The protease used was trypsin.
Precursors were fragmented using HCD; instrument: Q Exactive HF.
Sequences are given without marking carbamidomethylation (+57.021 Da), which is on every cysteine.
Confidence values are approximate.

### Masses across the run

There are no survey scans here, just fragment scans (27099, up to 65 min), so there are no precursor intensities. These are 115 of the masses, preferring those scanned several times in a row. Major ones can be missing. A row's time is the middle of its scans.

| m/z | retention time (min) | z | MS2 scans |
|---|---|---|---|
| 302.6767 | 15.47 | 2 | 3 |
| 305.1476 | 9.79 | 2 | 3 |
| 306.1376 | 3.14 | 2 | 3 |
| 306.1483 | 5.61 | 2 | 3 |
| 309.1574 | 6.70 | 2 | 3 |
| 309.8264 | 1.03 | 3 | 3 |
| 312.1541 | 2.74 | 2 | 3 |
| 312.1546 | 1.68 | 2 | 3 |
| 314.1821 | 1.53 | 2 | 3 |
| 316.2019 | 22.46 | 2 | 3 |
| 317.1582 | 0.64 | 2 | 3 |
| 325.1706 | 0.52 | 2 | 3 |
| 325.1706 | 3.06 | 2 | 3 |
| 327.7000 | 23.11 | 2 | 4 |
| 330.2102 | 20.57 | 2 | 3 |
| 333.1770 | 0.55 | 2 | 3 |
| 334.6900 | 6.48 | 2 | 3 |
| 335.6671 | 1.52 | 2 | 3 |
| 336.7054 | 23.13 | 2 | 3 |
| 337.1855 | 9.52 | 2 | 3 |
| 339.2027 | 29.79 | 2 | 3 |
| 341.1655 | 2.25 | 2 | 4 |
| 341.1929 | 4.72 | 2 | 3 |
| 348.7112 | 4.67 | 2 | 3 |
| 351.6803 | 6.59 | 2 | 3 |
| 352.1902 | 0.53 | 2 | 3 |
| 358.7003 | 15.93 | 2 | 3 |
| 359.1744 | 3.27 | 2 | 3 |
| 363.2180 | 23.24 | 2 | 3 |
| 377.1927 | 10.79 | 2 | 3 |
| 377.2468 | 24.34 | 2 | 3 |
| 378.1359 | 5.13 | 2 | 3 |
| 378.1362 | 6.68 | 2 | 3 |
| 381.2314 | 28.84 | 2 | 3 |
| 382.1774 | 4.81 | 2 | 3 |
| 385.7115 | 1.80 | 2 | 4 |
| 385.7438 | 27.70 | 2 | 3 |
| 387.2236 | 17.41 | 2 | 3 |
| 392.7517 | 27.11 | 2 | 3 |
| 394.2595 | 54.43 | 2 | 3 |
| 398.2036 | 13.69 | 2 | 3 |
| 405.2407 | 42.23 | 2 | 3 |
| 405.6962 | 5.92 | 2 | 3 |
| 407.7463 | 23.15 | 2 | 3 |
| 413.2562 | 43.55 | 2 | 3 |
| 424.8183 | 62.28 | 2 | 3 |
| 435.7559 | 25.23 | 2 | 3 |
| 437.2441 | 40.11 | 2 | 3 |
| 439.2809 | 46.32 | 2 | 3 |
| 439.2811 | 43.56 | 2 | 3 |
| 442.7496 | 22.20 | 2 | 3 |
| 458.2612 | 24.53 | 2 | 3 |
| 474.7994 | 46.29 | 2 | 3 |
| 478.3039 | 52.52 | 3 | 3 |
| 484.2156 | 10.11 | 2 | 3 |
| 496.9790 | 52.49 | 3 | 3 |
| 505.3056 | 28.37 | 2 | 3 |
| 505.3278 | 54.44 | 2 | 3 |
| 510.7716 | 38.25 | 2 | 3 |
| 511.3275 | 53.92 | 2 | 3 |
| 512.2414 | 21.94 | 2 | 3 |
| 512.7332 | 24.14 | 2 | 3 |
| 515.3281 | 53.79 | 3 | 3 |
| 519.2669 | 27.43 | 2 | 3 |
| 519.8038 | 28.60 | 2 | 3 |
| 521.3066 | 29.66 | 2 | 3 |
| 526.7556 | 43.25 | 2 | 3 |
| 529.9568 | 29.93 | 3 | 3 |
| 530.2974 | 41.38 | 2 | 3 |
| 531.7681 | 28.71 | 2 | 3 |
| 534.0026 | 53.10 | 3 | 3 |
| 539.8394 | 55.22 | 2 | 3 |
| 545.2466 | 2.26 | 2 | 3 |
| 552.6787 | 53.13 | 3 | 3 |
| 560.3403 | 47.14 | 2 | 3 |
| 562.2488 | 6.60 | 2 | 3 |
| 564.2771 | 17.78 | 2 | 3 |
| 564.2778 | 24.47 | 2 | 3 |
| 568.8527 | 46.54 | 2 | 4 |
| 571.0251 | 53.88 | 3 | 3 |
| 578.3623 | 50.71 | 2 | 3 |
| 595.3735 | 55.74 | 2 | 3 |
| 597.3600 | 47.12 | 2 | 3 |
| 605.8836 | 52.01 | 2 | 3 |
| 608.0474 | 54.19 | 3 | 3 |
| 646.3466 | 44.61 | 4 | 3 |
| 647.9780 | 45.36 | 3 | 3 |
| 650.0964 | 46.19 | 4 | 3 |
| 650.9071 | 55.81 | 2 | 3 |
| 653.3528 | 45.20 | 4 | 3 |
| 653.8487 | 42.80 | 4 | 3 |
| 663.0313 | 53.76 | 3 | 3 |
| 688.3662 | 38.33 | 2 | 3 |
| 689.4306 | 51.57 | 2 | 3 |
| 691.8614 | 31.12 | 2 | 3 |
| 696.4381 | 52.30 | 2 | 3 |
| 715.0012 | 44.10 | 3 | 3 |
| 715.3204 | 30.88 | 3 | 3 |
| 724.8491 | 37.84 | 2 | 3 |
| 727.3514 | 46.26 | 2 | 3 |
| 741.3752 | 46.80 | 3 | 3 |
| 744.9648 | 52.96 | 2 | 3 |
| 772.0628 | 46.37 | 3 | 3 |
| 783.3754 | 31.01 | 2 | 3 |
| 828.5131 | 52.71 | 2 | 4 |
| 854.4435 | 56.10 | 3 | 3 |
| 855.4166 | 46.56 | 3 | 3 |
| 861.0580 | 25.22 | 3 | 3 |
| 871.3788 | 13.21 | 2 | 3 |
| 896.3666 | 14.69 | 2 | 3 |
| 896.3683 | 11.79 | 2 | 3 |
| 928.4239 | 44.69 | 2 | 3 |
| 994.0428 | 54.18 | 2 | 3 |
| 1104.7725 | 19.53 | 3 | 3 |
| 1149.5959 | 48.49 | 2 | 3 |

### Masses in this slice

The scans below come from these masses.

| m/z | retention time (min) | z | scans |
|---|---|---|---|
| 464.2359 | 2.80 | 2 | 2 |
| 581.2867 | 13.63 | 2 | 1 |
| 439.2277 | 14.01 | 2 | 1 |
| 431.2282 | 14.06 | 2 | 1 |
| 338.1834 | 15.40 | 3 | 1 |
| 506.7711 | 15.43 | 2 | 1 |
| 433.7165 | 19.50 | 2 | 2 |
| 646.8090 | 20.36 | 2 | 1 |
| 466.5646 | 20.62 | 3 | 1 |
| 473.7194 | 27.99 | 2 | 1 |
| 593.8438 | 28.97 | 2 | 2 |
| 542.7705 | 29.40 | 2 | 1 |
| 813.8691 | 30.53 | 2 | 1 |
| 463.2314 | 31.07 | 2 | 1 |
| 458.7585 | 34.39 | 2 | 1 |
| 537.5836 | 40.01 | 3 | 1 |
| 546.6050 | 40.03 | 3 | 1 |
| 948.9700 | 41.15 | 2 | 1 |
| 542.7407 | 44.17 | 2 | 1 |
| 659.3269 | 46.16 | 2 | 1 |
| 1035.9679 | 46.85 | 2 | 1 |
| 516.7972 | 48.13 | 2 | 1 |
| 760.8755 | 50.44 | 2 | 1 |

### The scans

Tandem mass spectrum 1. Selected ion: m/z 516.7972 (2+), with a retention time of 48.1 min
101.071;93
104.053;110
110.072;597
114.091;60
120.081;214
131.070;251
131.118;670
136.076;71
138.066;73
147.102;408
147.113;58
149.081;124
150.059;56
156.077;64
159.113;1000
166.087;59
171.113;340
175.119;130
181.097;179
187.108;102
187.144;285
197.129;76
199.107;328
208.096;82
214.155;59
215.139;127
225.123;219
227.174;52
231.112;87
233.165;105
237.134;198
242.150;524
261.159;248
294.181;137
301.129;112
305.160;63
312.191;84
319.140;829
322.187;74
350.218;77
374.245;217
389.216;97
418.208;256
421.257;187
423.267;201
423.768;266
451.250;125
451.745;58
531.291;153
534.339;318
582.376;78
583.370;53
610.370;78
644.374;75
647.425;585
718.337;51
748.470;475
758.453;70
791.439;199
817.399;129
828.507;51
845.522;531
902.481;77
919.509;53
Peak identities: 101.071 Imm-Q; 110.072 Imm-H; 120.081 Imm-F; 136.076 Imm-Y; 214.155 a2; 225.123 b2-17; 242.150 b2; 301.129 y2-18; 319.140 y2; 350.218 int(IVH); 374.245 int(FII); 389.216 b3; 418.208 y3; 451.745 y7-17^2; 531.291 y4; 644.374 y5; 791.439 y6; 902.481 y7-17; 919.509 y7
Best candidate: IQFIIVHY 99%

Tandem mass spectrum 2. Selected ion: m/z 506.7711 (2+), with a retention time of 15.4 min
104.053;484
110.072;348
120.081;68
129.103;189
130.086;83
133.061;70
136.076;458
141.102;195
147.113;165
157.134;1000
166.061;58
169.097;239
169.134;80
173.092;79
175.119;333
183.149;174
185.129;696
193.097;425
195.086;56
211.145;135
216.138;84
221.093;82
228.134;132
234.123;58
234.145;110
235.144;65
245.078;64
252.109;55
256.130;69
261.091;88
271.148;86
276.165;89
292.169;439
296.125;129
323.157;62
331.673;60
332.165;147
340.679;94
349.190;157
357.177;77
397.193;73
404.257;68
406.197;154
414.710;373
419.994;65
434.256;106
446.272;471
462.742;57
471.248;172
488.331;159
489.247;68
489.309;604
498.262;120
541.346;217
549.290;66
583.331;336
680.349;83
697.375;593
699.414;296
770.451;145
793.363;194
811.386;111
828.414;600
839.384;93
Peak identities: 104.053 Imm-M; 110.072 Imm-H; 157.134 a2; 175.119 y1; 185.129 b2; 195.086 int(HG); 252.109 int(NH); 276.165 y2; 292.169 y5^2; 340.679 y6-17^2; 349.190 y6^2; 406.197 y7-17^2; 414.710 y7^2; 446.272 y4; 462.742 y8-17^2; 471.248 y8^2; 498.262 parent-17^2; 583.331 y5; 680.349 y6-17; 697.375 y6; 811.386 y7-17; 828.414 y7
Best candidate: ALMNHGLTR 99%

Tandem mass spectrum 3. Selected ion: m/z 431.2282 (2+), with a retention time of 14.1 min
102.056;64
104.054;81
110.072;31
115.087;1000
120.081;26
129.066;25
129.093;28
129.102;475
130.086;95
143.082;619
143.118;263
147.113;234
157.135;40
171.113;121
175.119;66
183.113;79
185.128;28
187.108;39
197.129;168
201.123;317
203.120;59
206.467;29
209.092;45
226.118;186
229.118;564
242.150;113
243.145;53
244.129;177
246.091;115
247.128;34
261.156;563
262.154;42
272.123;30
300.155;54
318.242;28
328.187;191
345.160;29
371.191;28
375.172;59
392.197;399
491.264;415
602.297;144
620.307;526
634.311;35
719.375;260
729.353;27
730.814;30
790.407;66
Peak identities: 102.056 Imm-E; 104.054 Imm-M; 115.087 a2; 129.102 y1-18; 130.086 y1-17; 143.082 b2; 143.118 int(AV-28); 147.113 y1; 171.113 int(AV); 201.123 int(VE-28); 229.118 int(VE); 242.150 b3; 243.145 y2-18; 244.129 y2-17; 246.091 int(MN); 261.156 y2; 300.155 int(AVE); 328.187 int(VEV); 345.160 int(VMN); 371.191 b4; 375.172 y3-17; 392.197 y3; 491.264 y4; 602.297 y5-18; 620.307 y5; 719.375 y6; 790.407 y7
Best candidate: AAVEVMNK 99%

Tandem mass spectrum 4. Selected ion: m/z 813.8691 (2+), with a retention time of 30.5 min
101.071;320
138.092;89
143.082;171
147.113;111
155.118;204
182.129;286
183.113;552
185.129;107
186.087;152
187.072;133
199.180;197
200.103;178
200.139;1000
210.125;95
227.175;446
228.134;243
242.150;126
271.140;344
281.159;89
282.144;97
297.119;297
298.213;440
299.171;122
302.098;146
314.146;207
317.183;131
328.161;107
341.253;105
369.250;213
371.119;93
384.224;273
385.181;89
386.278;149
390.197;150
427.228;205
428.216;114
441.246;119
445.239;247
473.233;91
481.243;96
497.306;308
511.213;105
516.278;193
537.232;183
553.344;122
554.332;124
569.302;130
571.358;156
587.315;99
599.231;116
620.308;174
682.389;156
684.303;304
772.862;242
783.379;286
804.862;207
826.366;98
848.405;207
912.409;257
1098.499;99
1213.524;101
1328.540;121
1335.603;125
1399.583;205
Peak identities: 101.071 a1; 147.113 y1; 200.139 a2; 210.125 b2-18; 228.134 b2; 281.159 b3-18; 282.144 b3-17; 299.171 b3; 302.098 int(ADD); 390.197 y3; 473.233 y4-64; 511.213 b5-18; 537.232 y4; 599.231 b6-17; 684.303 y5; 783.379 y6; 804.862 parent-18^2; 826.366 b8-18; 912.409 y7; 1098.499 y9; 1213.524 y10; 1335.603 y12-64; 1399.583 y12
Best candidate: QVADDSVEVFM[Oxidation]NEK 99%

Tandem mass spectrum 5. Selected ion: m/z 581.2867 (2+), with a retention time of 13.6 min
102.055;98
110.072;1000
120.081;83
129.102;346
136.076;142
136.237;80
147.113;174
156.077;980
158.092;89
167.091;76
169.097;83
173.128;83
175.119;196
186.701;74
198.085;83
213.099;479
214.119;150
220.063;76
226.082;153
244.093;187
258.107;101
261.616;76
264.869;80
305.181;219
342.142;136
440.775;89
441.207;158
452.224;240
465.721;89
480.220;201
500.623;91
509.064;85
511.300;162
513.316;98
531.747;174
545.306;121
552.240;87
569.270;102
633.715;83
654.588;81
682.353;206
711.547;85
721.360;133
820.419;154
Peak identities: 102.055 Imm-E; 110.072 Imm-H; 156.077 y1; 213.099 y2; 214.119 b2; 226.082 int(NE-18); 244.093 int(NE); 342.142 y3; 441.207 y4; 452.224 a4; 465.721 y8-18^2; 480.220 b4; 531.747 y9^2; 552.240 y5-17; 569.270 y5; 682.353 y6; 721.360 b6; 820.419 b7
Best candidate: VNEHLQVEGH 99%

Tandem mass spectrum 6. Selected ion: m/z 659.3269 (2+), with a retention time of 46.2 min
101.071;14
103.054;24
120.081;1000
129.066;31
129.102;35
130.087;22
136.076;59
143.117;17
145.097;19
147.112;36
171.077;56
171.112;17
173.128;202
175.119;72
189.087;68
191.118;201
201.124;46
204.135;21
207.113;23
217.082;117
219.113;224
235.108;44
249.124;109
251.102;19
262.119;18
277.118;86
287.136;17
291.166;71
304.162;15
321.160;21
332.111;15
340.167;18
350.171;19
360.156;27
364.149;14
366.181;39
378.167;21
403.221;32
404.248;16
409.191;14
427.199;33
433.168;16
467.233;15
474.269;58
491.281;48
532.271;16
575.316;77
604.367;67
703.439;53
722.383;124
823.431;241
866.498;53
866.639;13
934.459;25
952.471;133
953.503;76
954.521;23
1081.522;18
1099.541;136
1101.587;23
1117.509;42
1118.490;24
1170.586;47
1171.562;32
Peak identities: 120.081 Imm-F; 143.117 int(AV-28); 171.112 int(AV); 175.119 y1; 191.118 a2; 219.113 b2; 249.124 int(TF); 277.118 int(FE); 287.136 y2-17; 304.162 y2; 350.171 int(TFT); 360.156 int(FET-18); 366.181 b3; 378.167 int(FET); 474.269 y4; 575.316 y5; 722.383 y6; 823.431 y7; 934.459 y8-18; 952.471 y8; 1081.522 y9-18; 1099.541 y9; 1170.586 y10
Best candidate: FAFETFTAVER 99%

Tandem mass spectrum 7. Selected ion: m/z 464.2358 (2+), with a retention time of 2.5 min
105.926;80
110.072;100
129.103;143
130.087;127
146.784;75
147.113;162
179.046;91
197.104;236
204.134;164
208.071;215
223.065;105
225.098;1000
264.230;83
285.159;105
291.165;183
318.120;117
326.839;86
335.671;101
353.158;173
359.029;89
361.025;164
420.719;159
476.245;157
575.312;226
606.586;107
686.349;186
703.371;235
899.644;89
Peak identities: 110.072 Imm-H; 129.103 y1-18; 130.087 y1-17; 147.113 y1; 197.104 a2; 204.134 y2; 225.098 b2; 291.165 y3; 353.158 b3; 420.719 y8^2; 476.245 y5; 575.312 y6; 686.349 y7-17; 703.371 y7
Best candidate: SHQVGQSGK 99%

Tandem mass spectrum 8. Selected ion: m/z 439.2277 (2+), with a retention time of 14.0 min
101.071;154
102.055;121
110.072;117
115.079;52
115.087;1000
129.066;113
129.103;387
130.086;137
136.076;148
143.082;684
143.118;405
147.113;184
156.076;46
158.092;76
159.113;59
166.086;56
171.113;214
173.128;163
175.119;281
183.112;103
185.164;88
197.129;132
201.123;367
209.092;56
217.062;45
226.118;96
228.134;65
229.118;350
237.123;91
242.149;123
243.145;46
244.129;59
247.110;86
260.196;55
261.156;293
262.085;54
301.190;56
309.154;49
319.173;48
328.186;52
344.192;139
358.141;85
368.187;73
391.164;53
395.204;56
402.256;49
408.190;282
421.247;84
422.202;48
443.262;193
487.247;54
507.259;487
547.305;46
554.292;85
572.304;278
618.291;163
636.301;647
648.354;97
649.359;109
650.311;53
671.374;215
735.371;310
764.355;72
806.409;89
Against scan 3, the neutral mass is about 16.00 Da heavier. Shared peaks include that scan's b2, b3, y1 and y2. Moved by the same mass: that scan's y3 to 408.190, y4 to 507.259, y5 to 636.301, y6 to 735.371, y7 to 806.409.
Peak identities: 102.055 Imm-E; 115.087 a2; 129.103 y1-18; 130.086 y1-17; 143.082 b2; 143.118 int(AV-28); 147.113 y1; 171.113 int(AV); 201.123 int(VE-28); 229.118 int(VE); 242.149 b3; 243.145 y2-18; 244.129 y2-17; 247.110 int(VM[Oxidation]); 261.156 y2; 262.085 int(M[Oxidation]N); 328.186 int(VEV); 344.192 y3-64; 368.187 y6^2; 391.164 y3-17; 408.190 y3; 443.262 y4-64; 507.259 y4; 572.304 y5-64; 618.291 y5-18; 636.301 y5; 671.374 y6-64; 735.371 y6; 806.409 y7
Best candidate: AAVEVM[Oxidation]NK 99%

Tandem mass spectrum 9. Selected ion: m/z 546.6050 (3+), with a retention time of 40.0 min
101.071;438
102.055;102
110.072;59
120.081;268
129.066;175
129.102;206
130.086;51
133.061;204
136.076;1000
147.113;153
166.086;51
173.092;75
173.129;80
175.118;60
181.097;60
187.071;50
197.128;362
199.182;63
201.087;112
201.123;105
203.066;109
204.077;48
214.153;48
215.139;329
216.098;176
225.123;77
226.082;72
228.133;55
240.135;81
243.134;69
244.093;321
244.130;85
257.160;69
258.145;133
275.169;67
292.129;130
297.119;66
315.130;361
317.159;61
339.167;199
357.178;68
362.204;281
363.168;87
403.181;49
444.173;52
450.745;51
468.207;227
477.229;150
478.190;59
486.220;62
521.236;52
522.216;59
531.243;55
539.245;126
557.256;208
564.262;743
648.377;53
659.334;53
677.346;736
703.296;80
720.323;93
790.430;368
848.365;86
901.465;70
Peak identities: 101.071 Imm-Q; 102.055 a1; 129.102 y1-18; 130.086 y1-17; 136.076 Imm-Y; 147.113 y1; 173.092 y3-17^2; 173.129 int(LS-28); 201.087 int(EA); 201.123 int(LS); 203.066 int(SD); 215.139 a2; 216.098 int(SQ); 225.123 b2-18; 226.082 int(NE-18); 228.133 int(IN); 243.134 b2; 244.093 int(NE); 257.160 y2-18; 258.145 y2-17; 275.169 y2; 292.129 int(YQ); 297.119 int(NEA-18); 315.130 int(NEA); 339.167 b3-18; 357.178 b3; 362.204 y3; 363.168 int(AYQ); 403.181 int(LSDS); 450.745 y8-18^2; 468.207 b4-18; 477.229 y4; 478.190 int(NEAY); 486.220 b4; 539.245 b5-18; 557.256 b5; 564.262 y5; 659.334 y6-18; 677.346 y6; 703.296 b6-17; 720.323 b6; 790.430 y7; 901.465 y8-17
Best candidate: EINEAYQILSDSQK 99%

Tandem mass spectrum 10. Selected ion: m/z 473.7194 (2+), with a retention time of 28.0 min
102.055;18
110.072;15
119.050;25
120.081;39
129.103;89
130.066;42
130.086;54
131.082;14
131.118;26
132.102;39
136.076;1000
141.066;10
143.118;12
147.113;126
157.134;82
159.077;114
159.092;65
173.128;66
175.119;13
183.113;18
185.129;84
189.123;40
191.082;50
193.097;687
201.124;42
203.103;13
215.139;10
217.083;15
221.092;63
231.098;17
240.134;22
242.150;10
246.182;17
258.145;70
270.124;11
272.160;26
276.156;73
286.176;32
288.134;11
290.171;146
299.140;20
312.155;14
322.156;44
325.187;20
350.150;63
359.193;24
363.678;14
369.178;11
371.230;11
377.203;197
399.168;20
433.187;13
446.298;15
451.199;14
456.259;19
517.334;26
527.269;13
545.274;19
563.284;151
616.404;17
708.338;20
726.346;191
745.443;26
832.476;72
Peak identities: 102.055 Imm-E; 129.103 y1-18; 130.086 y1-17; 136.076 Imm-Y; 147.113 y1; 159.092 Imm-W; 193.097 a2; 203.103 int(TE-28); 221.092 b2; 231.098 int(TE); 258.145 y2-18; 270.124 int(WT-18); 276.156 y2; 288.134 int(WT); 322.156 int(YW-28); 350.150 int(YW); 359.193 y3-18; 363.678 y5^2; 377.203 y3; 433.187 int(YWT-18); 451.199 int(YWT); 545.274 y4-18; 563.284 y4; 708.338 y5-18; 726.346 y5
Best candidate: GYYWTEK 99%

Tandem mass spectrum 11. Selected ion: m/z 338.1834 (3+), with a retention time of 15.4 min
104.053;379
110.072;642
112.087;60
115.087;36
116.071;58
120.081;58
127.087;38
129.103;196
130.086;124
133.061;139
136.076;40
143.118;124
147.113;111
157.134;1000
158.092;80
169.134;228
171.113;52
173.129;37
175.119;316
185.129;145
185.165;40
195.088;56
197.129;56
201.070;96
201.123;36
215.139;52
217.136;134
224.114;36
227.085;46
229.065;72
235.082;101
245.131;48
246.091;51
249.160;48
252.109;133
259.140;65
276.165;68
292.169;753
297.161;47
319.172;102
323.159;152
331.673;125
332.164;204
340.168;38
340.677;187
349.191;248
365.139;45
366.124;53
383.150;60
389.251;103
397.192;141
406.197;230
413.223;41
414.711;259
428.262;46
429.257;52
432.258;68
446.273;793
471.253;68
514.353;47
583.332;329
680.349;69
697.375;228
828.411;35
Same neutral mass as scan 2, at another charge and at about the same time. The peaks in common include scan 2's y4, y5, y5^2, y6, y6^2, y7, y7^2 and y8^2.
Peak identities: 104.053 Imm-M; 110.072 Imm-H; 112.087 Imm-R-17; 143.118 int(GL-28); 157.134 a2; 158.092 y1-17; 171.113 int(GL); 175.119 y1; 185.129 b2; 195.088 int(HG); 197.129 int(LT-18); 215.139 int(LT); 217.136 int(LM-28); 224.114 int(NH-28); 245.131 int(LM); 246.091 int(MN); 252.109 int(NH); 259.140 y2-17; 276.165 y2; 292.169 y5^2; 340.677 y6-17^2; 349.191 y6^2; 383.150 int(MNH); 389.251 y3; 406.197 y7-17^2; 414.711 y7^2; 428.262 y4-18; 446.273 y4; 471.253 y8^2; 583.332 y5; 680.349 y6-17; 697.375 y6; 828.411 y7
Best candidate: ALMNHGLTR 99%

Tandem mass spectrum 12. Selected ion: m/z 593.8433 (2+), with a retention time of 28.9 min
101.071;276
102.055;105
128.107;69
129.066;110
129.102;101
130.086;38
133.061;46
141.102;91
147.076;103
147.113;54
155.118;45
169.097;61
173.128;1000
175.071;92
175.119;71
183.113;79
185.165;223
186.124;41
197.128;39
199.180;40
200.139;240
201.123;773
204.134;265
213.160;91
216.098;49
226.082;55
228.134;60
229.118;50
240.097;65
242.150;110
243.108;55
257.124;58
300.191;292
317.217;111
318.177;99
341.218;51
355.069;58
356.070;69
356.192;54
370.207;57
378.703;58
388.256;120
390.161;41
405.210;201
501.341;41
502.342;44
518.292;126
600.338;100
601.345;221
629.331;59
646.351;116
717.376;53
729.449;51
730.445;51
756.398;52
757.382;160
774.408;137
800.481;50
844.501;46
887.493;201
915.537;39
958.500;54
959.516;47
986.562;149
Peak identities: 101.071 Imm-Q; 129.102 y1-18; 130.086 y1-17; 147.113 y1; 173.128 a2; 183.113 b2-18; 185.165 int(IV-28); 186.124 y2-18; 201.123 b2; 204.134 y2; 213.160 int(IV); 242.150 int(IQ); 257.124 int(QQ); 300.191 b3; 318.177 y3; 341.218 int(VIQ); 370.207 int(IQQ); 378.703 y7-18^2; 405.210 y4; 518.292 y5; 646.351 y6; 756.398 y7-18; 757.382 y7-17; 774.408 y7; 887.493 y8; 986.562 y9
Best candidate: SIVIQQLSNGK 99%

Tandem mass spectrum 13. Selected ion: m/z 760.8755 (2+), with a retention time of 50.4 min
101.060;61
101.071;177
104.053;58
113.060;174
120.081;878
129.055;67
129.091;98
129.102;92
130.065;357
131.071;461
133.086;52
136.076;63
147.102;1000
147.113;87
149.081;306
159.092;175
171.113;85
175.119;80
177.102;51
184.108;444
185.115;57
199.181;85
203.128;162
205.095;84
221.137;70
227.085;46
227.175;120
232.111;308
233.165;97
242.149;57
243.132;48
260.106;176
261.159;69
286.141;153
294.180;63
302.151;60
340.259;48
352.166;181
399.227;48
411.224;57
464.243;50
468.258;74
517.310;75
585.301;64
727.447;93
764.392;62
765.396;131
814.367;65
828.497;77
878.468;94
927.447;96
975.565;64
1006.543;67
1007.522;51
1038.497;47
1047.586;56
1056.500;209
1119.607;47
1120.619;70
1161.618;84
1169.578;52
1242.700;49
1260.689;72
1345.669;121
Peak identities: 120.081 Imm-F; 129.102 y1-18; 147.113 y1; 177.102 a2; 205.095 b2; 294.180 y2; 352.166 b3; 585.301 y5; 814.367 y7; 927.447 y8; 1038.497 y9-18; 1056.500 y9; 1169.578 y10
Best candidate: FGFIELNDGSFFK 99%

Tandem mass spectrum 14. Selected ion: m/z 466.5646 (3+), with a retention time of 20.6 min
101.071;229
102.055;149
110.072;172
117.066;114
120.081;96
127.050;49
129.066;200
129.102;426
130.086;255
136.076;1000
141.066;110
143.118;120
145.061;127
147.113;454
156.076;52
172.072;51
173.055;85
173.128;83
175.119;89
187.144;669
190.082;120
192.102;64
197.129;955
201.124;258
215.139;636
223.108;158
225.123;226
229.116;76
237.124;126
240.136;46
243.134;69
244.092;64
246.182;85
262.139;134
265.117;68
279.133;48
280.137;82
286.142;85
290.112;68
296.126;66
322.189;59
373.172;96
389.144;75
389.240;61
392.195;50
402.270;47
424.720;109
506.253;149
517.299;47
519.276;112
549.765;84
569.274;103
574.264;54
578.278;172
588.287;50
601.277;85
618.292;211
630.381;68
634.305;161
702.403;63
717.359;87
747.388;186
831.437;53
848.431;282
Peak identities: 102.055 a1; 117.066 int(GS-28); 127.050 int(GS-18); 129.102 y1-18; 130.086 y1-17; 136.076 Imm-Y; 145.061 int(GS); 147.113 y1; 201.124 int(LD-28); 215.139 a2; 225.123 b2-18; 229.116 int(LD); 237.124 int(YT-28); 243.134 b2; 262.139 y2; 265.117 int(YT); 373.172 y3-18; 424.720 y7^2; 506.253 y8^2; 519.276 y4; 549.765 y9^2; 569.274 y10-18^2; 578.278 y10^2; 634.305 y5; 747.388 y6; 848.431 y7
Best candidate: ELGSYTLDKEDK 99%

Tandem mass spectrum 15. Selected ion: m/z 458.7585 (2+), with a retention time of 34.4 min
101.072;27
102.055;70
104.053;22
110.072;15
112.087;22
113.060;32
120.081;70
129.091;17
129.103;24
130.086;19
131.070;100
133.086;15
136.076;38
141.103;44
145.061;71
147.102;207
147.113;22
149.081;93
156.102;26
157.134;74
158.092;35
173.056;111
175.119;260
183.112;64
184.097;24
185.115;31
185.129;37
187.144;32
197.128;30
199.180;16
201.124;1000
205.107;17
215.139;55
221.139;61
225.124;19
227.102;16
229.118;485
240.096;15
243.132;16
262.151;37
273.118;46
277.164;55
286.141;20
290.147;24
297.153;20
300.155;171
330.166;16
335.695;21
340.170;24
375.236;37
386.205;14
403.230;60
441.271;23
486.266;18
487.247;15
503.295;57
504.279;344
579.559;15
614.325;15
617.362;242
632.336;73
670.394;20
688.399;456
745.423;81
Peak identities: 112.087 Imm-R-17; 157.134 int(LA-28); 158.092 y1-17; 175.119 y1; 185.129 int(LA); 187.144 int(IT-28); 197.128 int(IT-18); 201.124 a2; 215.139 int(IT); 229.118 b2; 273.118 y2-17; 290.147 y2; 300.155 b3; 330.166 int(TLD); 335.695 y6-18^2; 386.205 y3-17; 403.230 y3; 486.266 y4-18; 487.247 y4-17; 504.279 y4; 617.362 y5; 670.394 y6-18; 688.399 y6
Best candidate: DLAITLDR 99%

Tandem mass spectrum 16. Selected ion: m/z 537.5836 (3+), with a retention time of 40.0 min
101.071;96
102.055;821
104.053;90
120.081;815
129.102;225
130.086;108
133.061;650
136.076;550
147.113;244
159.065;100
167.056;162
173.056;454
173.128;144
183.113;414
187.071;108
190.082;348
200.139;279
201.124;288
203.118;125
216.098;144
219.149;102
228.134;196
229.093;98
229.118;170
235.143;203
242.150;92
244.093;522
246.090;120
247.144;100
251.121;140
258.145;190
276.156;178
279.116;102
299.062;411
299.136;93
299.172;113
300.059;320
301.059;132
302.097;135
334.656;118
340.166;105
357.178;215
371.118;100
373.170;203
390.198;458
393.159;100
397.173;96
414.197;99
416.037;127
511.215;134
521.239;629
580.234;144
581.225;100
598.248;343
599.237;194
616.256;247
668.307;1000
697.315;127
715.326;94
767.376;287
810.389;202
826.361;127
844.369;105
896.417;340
Relative to scan 4, this peptide measures about 15.99 Da lighter. The peaks in common include that scan's b2, b3, y1 and y3. Moved by the same mass: scan 4's y4 to 521.239, y5 to 668.307, y6 to 767.376, y7 to 896.417.
Peak identities: 101.071 a1; 102.055 Imm-E; 104.053 Imm-M; 120.081 Imm-F; 129.102 y1-18; 130.086 y1-17; 147.113 y1; 187.071 int(AD); 200.139 a2; 201.124 int(VE-28); 216.098 int(NE-28); 219.149 int(VF-28); 228.134 b2; 229.118 int(VE); 244.093 int(NE); 246.090 int(MN); 247.144 int(VF); 251.121 int(FM-28); 258.145 y2-18; 276.156 y2; 279.116 int(FM); 299.172 b3; 302.097 int(ADD); 334.656 y5^2; 373.170 y3-17; 390.198 y3; 393.159 int(FMN); 397.173 b4-17; 414.197 b4; 511.215 b5-18; 521.239 y4; 598.248 b6-18; 616.256 b6; 668.307 y5; 697.315 b7-18; 715.326 b7; 767.376 y6; 826.361 b8-18; 844.369 b8; 896.417 y7
Best candidate: QVADDSVEVFMNEK 99%

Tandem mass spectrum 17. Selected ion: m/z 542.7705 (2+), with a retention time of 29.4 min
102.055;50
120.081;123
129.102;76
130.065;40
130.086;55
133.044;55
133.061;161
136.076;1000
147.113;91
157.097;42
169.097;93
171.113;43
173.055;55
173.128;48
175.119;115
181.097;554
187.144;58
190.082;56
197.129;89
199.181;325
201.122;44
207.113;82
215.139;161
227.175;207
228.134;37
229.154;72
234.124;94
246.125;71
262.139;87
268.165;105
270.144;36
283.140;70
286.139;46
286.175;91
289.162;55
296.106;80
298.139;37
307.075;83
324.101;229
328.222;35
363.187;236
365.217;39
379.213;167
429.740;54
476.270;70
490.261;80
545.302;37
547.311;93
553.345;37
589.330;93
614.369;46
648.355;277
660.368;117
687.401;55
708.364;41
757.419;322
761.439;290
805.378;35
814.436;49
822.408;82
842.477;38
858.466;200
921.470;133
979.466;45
Peak identities: 129.102 y1-18; 130.086 y1-17; 133.044 Imm-C(cam); 136.076 Imm-Y; 147.113 y1; 262.139 y2; 268.165 int(ITA-18); 286.175 int(ITA); 296.106 a2; 324.101 b2; 363.187 y3; 476.270 y4; 547.311 y5; 648.355 y6; 761.439 y7; 921.470 y8
Best candidate: YCITAITDK 99%

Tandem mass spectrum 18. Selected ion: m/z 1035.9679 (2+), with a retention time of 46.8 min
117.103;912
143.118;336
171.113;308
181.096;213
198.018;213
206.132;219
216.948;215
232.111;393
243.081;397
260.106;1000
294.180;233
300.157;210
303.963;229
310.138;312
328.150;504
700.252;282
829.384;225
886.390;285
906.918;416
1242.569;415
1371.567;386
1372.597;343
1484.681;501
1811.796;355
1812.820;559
Peak identities: 232.111 a2; 260.106 b2; 294.180 y2; 310.138 int(PTE-18); 328.150 int(PTE); 829.384 b7; 886.390 y7; 1242.569 y10; 1484.681 y12
Best candidate: VCPTELEDLQDNYEAFK 90%

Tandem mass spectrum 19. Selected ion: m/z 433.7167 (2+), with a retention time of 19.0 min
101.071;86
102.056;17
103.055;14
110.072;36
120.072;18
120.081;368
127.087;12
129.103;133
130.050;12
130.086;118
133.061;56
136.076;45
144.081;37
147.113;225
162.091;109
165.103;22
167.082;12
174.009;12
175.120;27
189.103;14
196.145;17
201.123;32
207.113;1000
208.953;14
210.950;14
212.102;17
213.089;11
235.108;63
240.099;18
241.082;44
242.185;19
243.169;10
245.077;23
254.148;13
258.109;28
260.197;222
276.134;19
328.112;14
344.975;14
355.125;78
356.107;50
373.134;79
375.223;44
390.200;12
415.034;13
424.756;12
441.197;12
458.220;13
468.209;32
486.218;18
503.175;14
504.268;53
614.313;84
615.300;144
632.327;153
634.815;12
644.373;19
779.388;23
Peak identities: 101.071 Imm-Q; 102.056 Imm-E; 120.081 Imm-F; 129.103 y1-18; 130.086 y1-17; 147.113 y1; 207.113 a2; 235.108 b2; 240.099 int(QE-18); 242.185 y2-18; 243.169 y2-17; 245.077 int(ED); 258.109 int(QE); 260.197 y2; 276.134 int(FQ); 355.125 int(QED-18); 373.134 int(QED); 375.223 y3; 390.200 y6^2; 486.218 int(QEDI); 504.268 y4; 614.313 y5-18; 615.300 y5-17; 632.327 y5; 779.388 y6
Best candidate: SFQEDIK 95%

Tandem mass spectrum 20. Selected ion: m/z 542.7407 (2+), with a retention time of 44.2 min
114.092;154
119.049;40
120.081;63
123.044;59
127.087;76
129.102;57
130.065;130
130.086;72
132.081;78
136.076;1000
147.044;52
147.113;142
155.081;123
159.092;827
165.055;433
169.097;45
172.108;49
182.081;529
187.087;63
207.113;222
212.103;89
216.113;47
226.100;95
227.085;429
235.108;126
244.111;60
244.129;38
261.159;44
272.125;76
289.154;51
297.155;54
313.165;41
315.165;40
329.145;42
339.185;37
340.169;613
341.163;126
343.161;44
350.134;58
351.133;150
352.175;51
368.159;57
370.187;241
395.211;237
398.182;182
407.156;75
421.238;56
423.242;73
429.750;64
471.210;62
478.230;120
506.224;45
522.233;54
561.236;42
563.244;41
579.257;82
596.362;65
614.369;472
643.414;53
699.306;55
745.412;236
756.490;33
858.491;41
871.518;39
Peak identities: 136.076 Imm-Y; 159.092 Imm-W; 182.081 y1; 207.113 a2; 212.103 int(GPG); 235.108 b2; 272.125 int(DGV); 329.145 int(DGVG); 341.163 int(PGW); 343.161 int(ADGV); 350.134 b3; 368.159 y2; 398.182 int(GPGW); 407.156 b4; 478.230 a5; 506.224 b5; 522.233 y4; 563.244 b6; 579.257 y5; 699.306 b8-18
Best candidate: YADGVGPGWY 99%

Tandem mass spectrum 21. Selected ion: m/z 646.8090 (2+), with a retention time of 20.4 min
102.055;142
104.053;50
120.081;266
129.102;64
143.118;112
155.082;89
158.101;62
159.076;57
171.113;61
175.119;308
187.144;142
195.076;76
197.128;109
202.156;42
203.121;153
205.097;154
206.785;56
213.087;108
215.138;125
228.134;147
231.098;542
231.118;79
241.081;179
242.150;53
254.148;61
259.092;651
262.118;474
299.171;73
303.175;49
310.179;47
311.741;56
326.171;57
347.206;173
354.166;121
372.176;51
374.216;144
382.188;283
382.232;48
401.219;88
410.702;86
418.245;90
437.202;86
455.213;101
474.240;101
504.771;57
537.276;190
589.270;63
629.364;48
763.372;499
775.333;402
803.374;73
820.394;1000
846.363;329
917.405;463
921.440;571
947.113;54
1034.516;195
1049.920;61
Peak identities: 102.055 a1; 155.082 int(GP); 159.076 int(TG); 175.119 y1; 187.144 int(LT-28); 197.128 int(LT-18); 215.138 int(LT); 231.098 a2; 241.081 b2-18; 259.092 b2; 303.175 y2; 354.166 b3-18; 372.176 b3; 374.216 y3; 382.188 y6^2; 410.702 y7^2; 455.213 b4-18; 537.276 y4; 763.372 y6; 803.374 y7-17; 820.394 y7; 921.440 y8; 1034.516 y9
Best candidate: EELTGPEYAQR 99%

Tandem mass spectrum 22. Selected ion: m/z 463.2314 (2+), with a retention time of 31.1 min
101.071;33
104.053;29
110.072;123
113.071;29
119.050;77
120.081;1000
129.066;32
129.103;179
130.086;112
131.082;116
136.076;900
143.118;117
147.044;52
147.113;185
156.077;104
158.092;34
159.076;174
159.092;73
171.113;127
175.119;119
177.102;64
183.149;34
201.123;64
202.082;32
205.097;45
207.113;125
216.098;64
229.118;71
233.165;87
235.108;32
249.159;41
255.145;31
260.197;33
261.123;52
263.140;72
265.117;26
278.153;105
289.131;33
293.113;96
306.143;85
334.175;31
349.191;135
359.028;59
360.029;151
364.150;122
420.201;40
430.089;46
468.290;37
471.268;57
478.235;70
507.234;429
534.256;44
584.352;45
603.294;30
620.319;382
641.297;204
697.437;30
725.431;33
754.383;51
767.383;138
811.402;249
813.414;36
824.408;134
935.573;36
Peak identities: 104.053 Imm-M; 120.081 Imm-F; 131.082 a2; 158.092 y1-17; 159.076 b2; 175.119 y1; 278.153 a3; 289.131 y2-17; 306.143 b3; 420.201 y3; 507.234 y4; 603.294 y5-17; 620.319 y5; 767.383 y6; 824.408 y7
Best candidate: TGFLSNMR 99%

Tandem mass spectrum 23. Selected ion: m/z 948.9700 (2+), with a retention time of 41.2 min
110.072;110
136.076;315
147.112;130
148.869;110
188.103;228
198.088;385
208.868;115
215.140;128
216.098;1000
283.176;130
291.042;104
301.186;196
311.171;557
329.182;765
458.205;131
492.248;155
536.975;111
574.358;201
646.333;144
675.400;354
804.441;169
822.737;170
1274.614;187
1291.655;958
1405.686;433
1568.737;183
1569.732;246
Peak identities: 136.076 Imm-Y; 147.112 y1; 188.103 a2; 198.088 b2-18; 215.140 int(TL); 216.098 b2; 301.186 a3; 311.171 b3-18; 329.182 b3; 492.248 b4; 574.358 y6; 646.333 y12^2; 675.400 y7; 804.441 y8; 1274.614 y12-17; 1291.655 y12; 1405.686 y13; 1568.737 y14; 1569.732 y14 iso1
Best candidate: NTLYNPENFETGTGIVK 99%

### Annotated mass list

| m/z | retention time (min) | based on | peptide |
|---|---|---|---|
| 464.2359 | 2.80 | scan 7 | SHQVGQSGK |
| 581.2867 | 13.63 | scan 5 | VNEHLQVEGH |
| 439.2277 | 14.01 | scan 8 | AAVEVM[Oxidation]NK |
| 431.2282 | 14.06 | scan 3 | AAVEVMNK |
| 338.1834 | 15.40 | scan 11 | ALMNHGLTR |
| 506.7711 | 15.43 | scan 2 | ALMNHGLTR |
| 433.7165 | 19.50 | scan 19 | SFQEDIK |
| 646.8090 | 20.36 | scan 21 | EELTGPEYAQR |
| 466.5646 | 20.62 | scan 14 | ELGSYTLDKEDK |
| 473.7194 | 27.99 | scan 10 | GYYWTEK |
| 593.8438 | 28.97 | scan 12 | SIVIQQLSNGK |
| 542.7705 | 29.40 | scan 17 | YCITAITDK |
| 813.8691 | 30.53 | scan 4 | QVADDSVEVFM[Oxidation]NEK |
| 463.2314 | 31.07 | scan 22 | TGFLSNMR |
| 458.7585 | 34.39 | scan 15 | DLAITLDR |
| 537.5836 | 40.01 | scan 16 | QVADDSVEVFMNEK |
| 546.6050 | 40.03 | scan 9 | EINEAYQILSDSQK |
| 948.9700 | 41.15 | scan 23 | NTLYNPENFETGTGIVK |
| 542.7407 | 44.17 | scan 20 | YADGVGPGWY |
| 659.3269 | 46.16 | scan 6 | FAFETFTAVER |
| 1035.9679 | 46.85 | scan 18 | VCPTELEDLQDNYEAFK |
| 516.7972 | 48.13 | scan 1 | IQFIIVHY |
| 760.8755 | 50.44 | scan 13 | FGFIELNDGSFFK |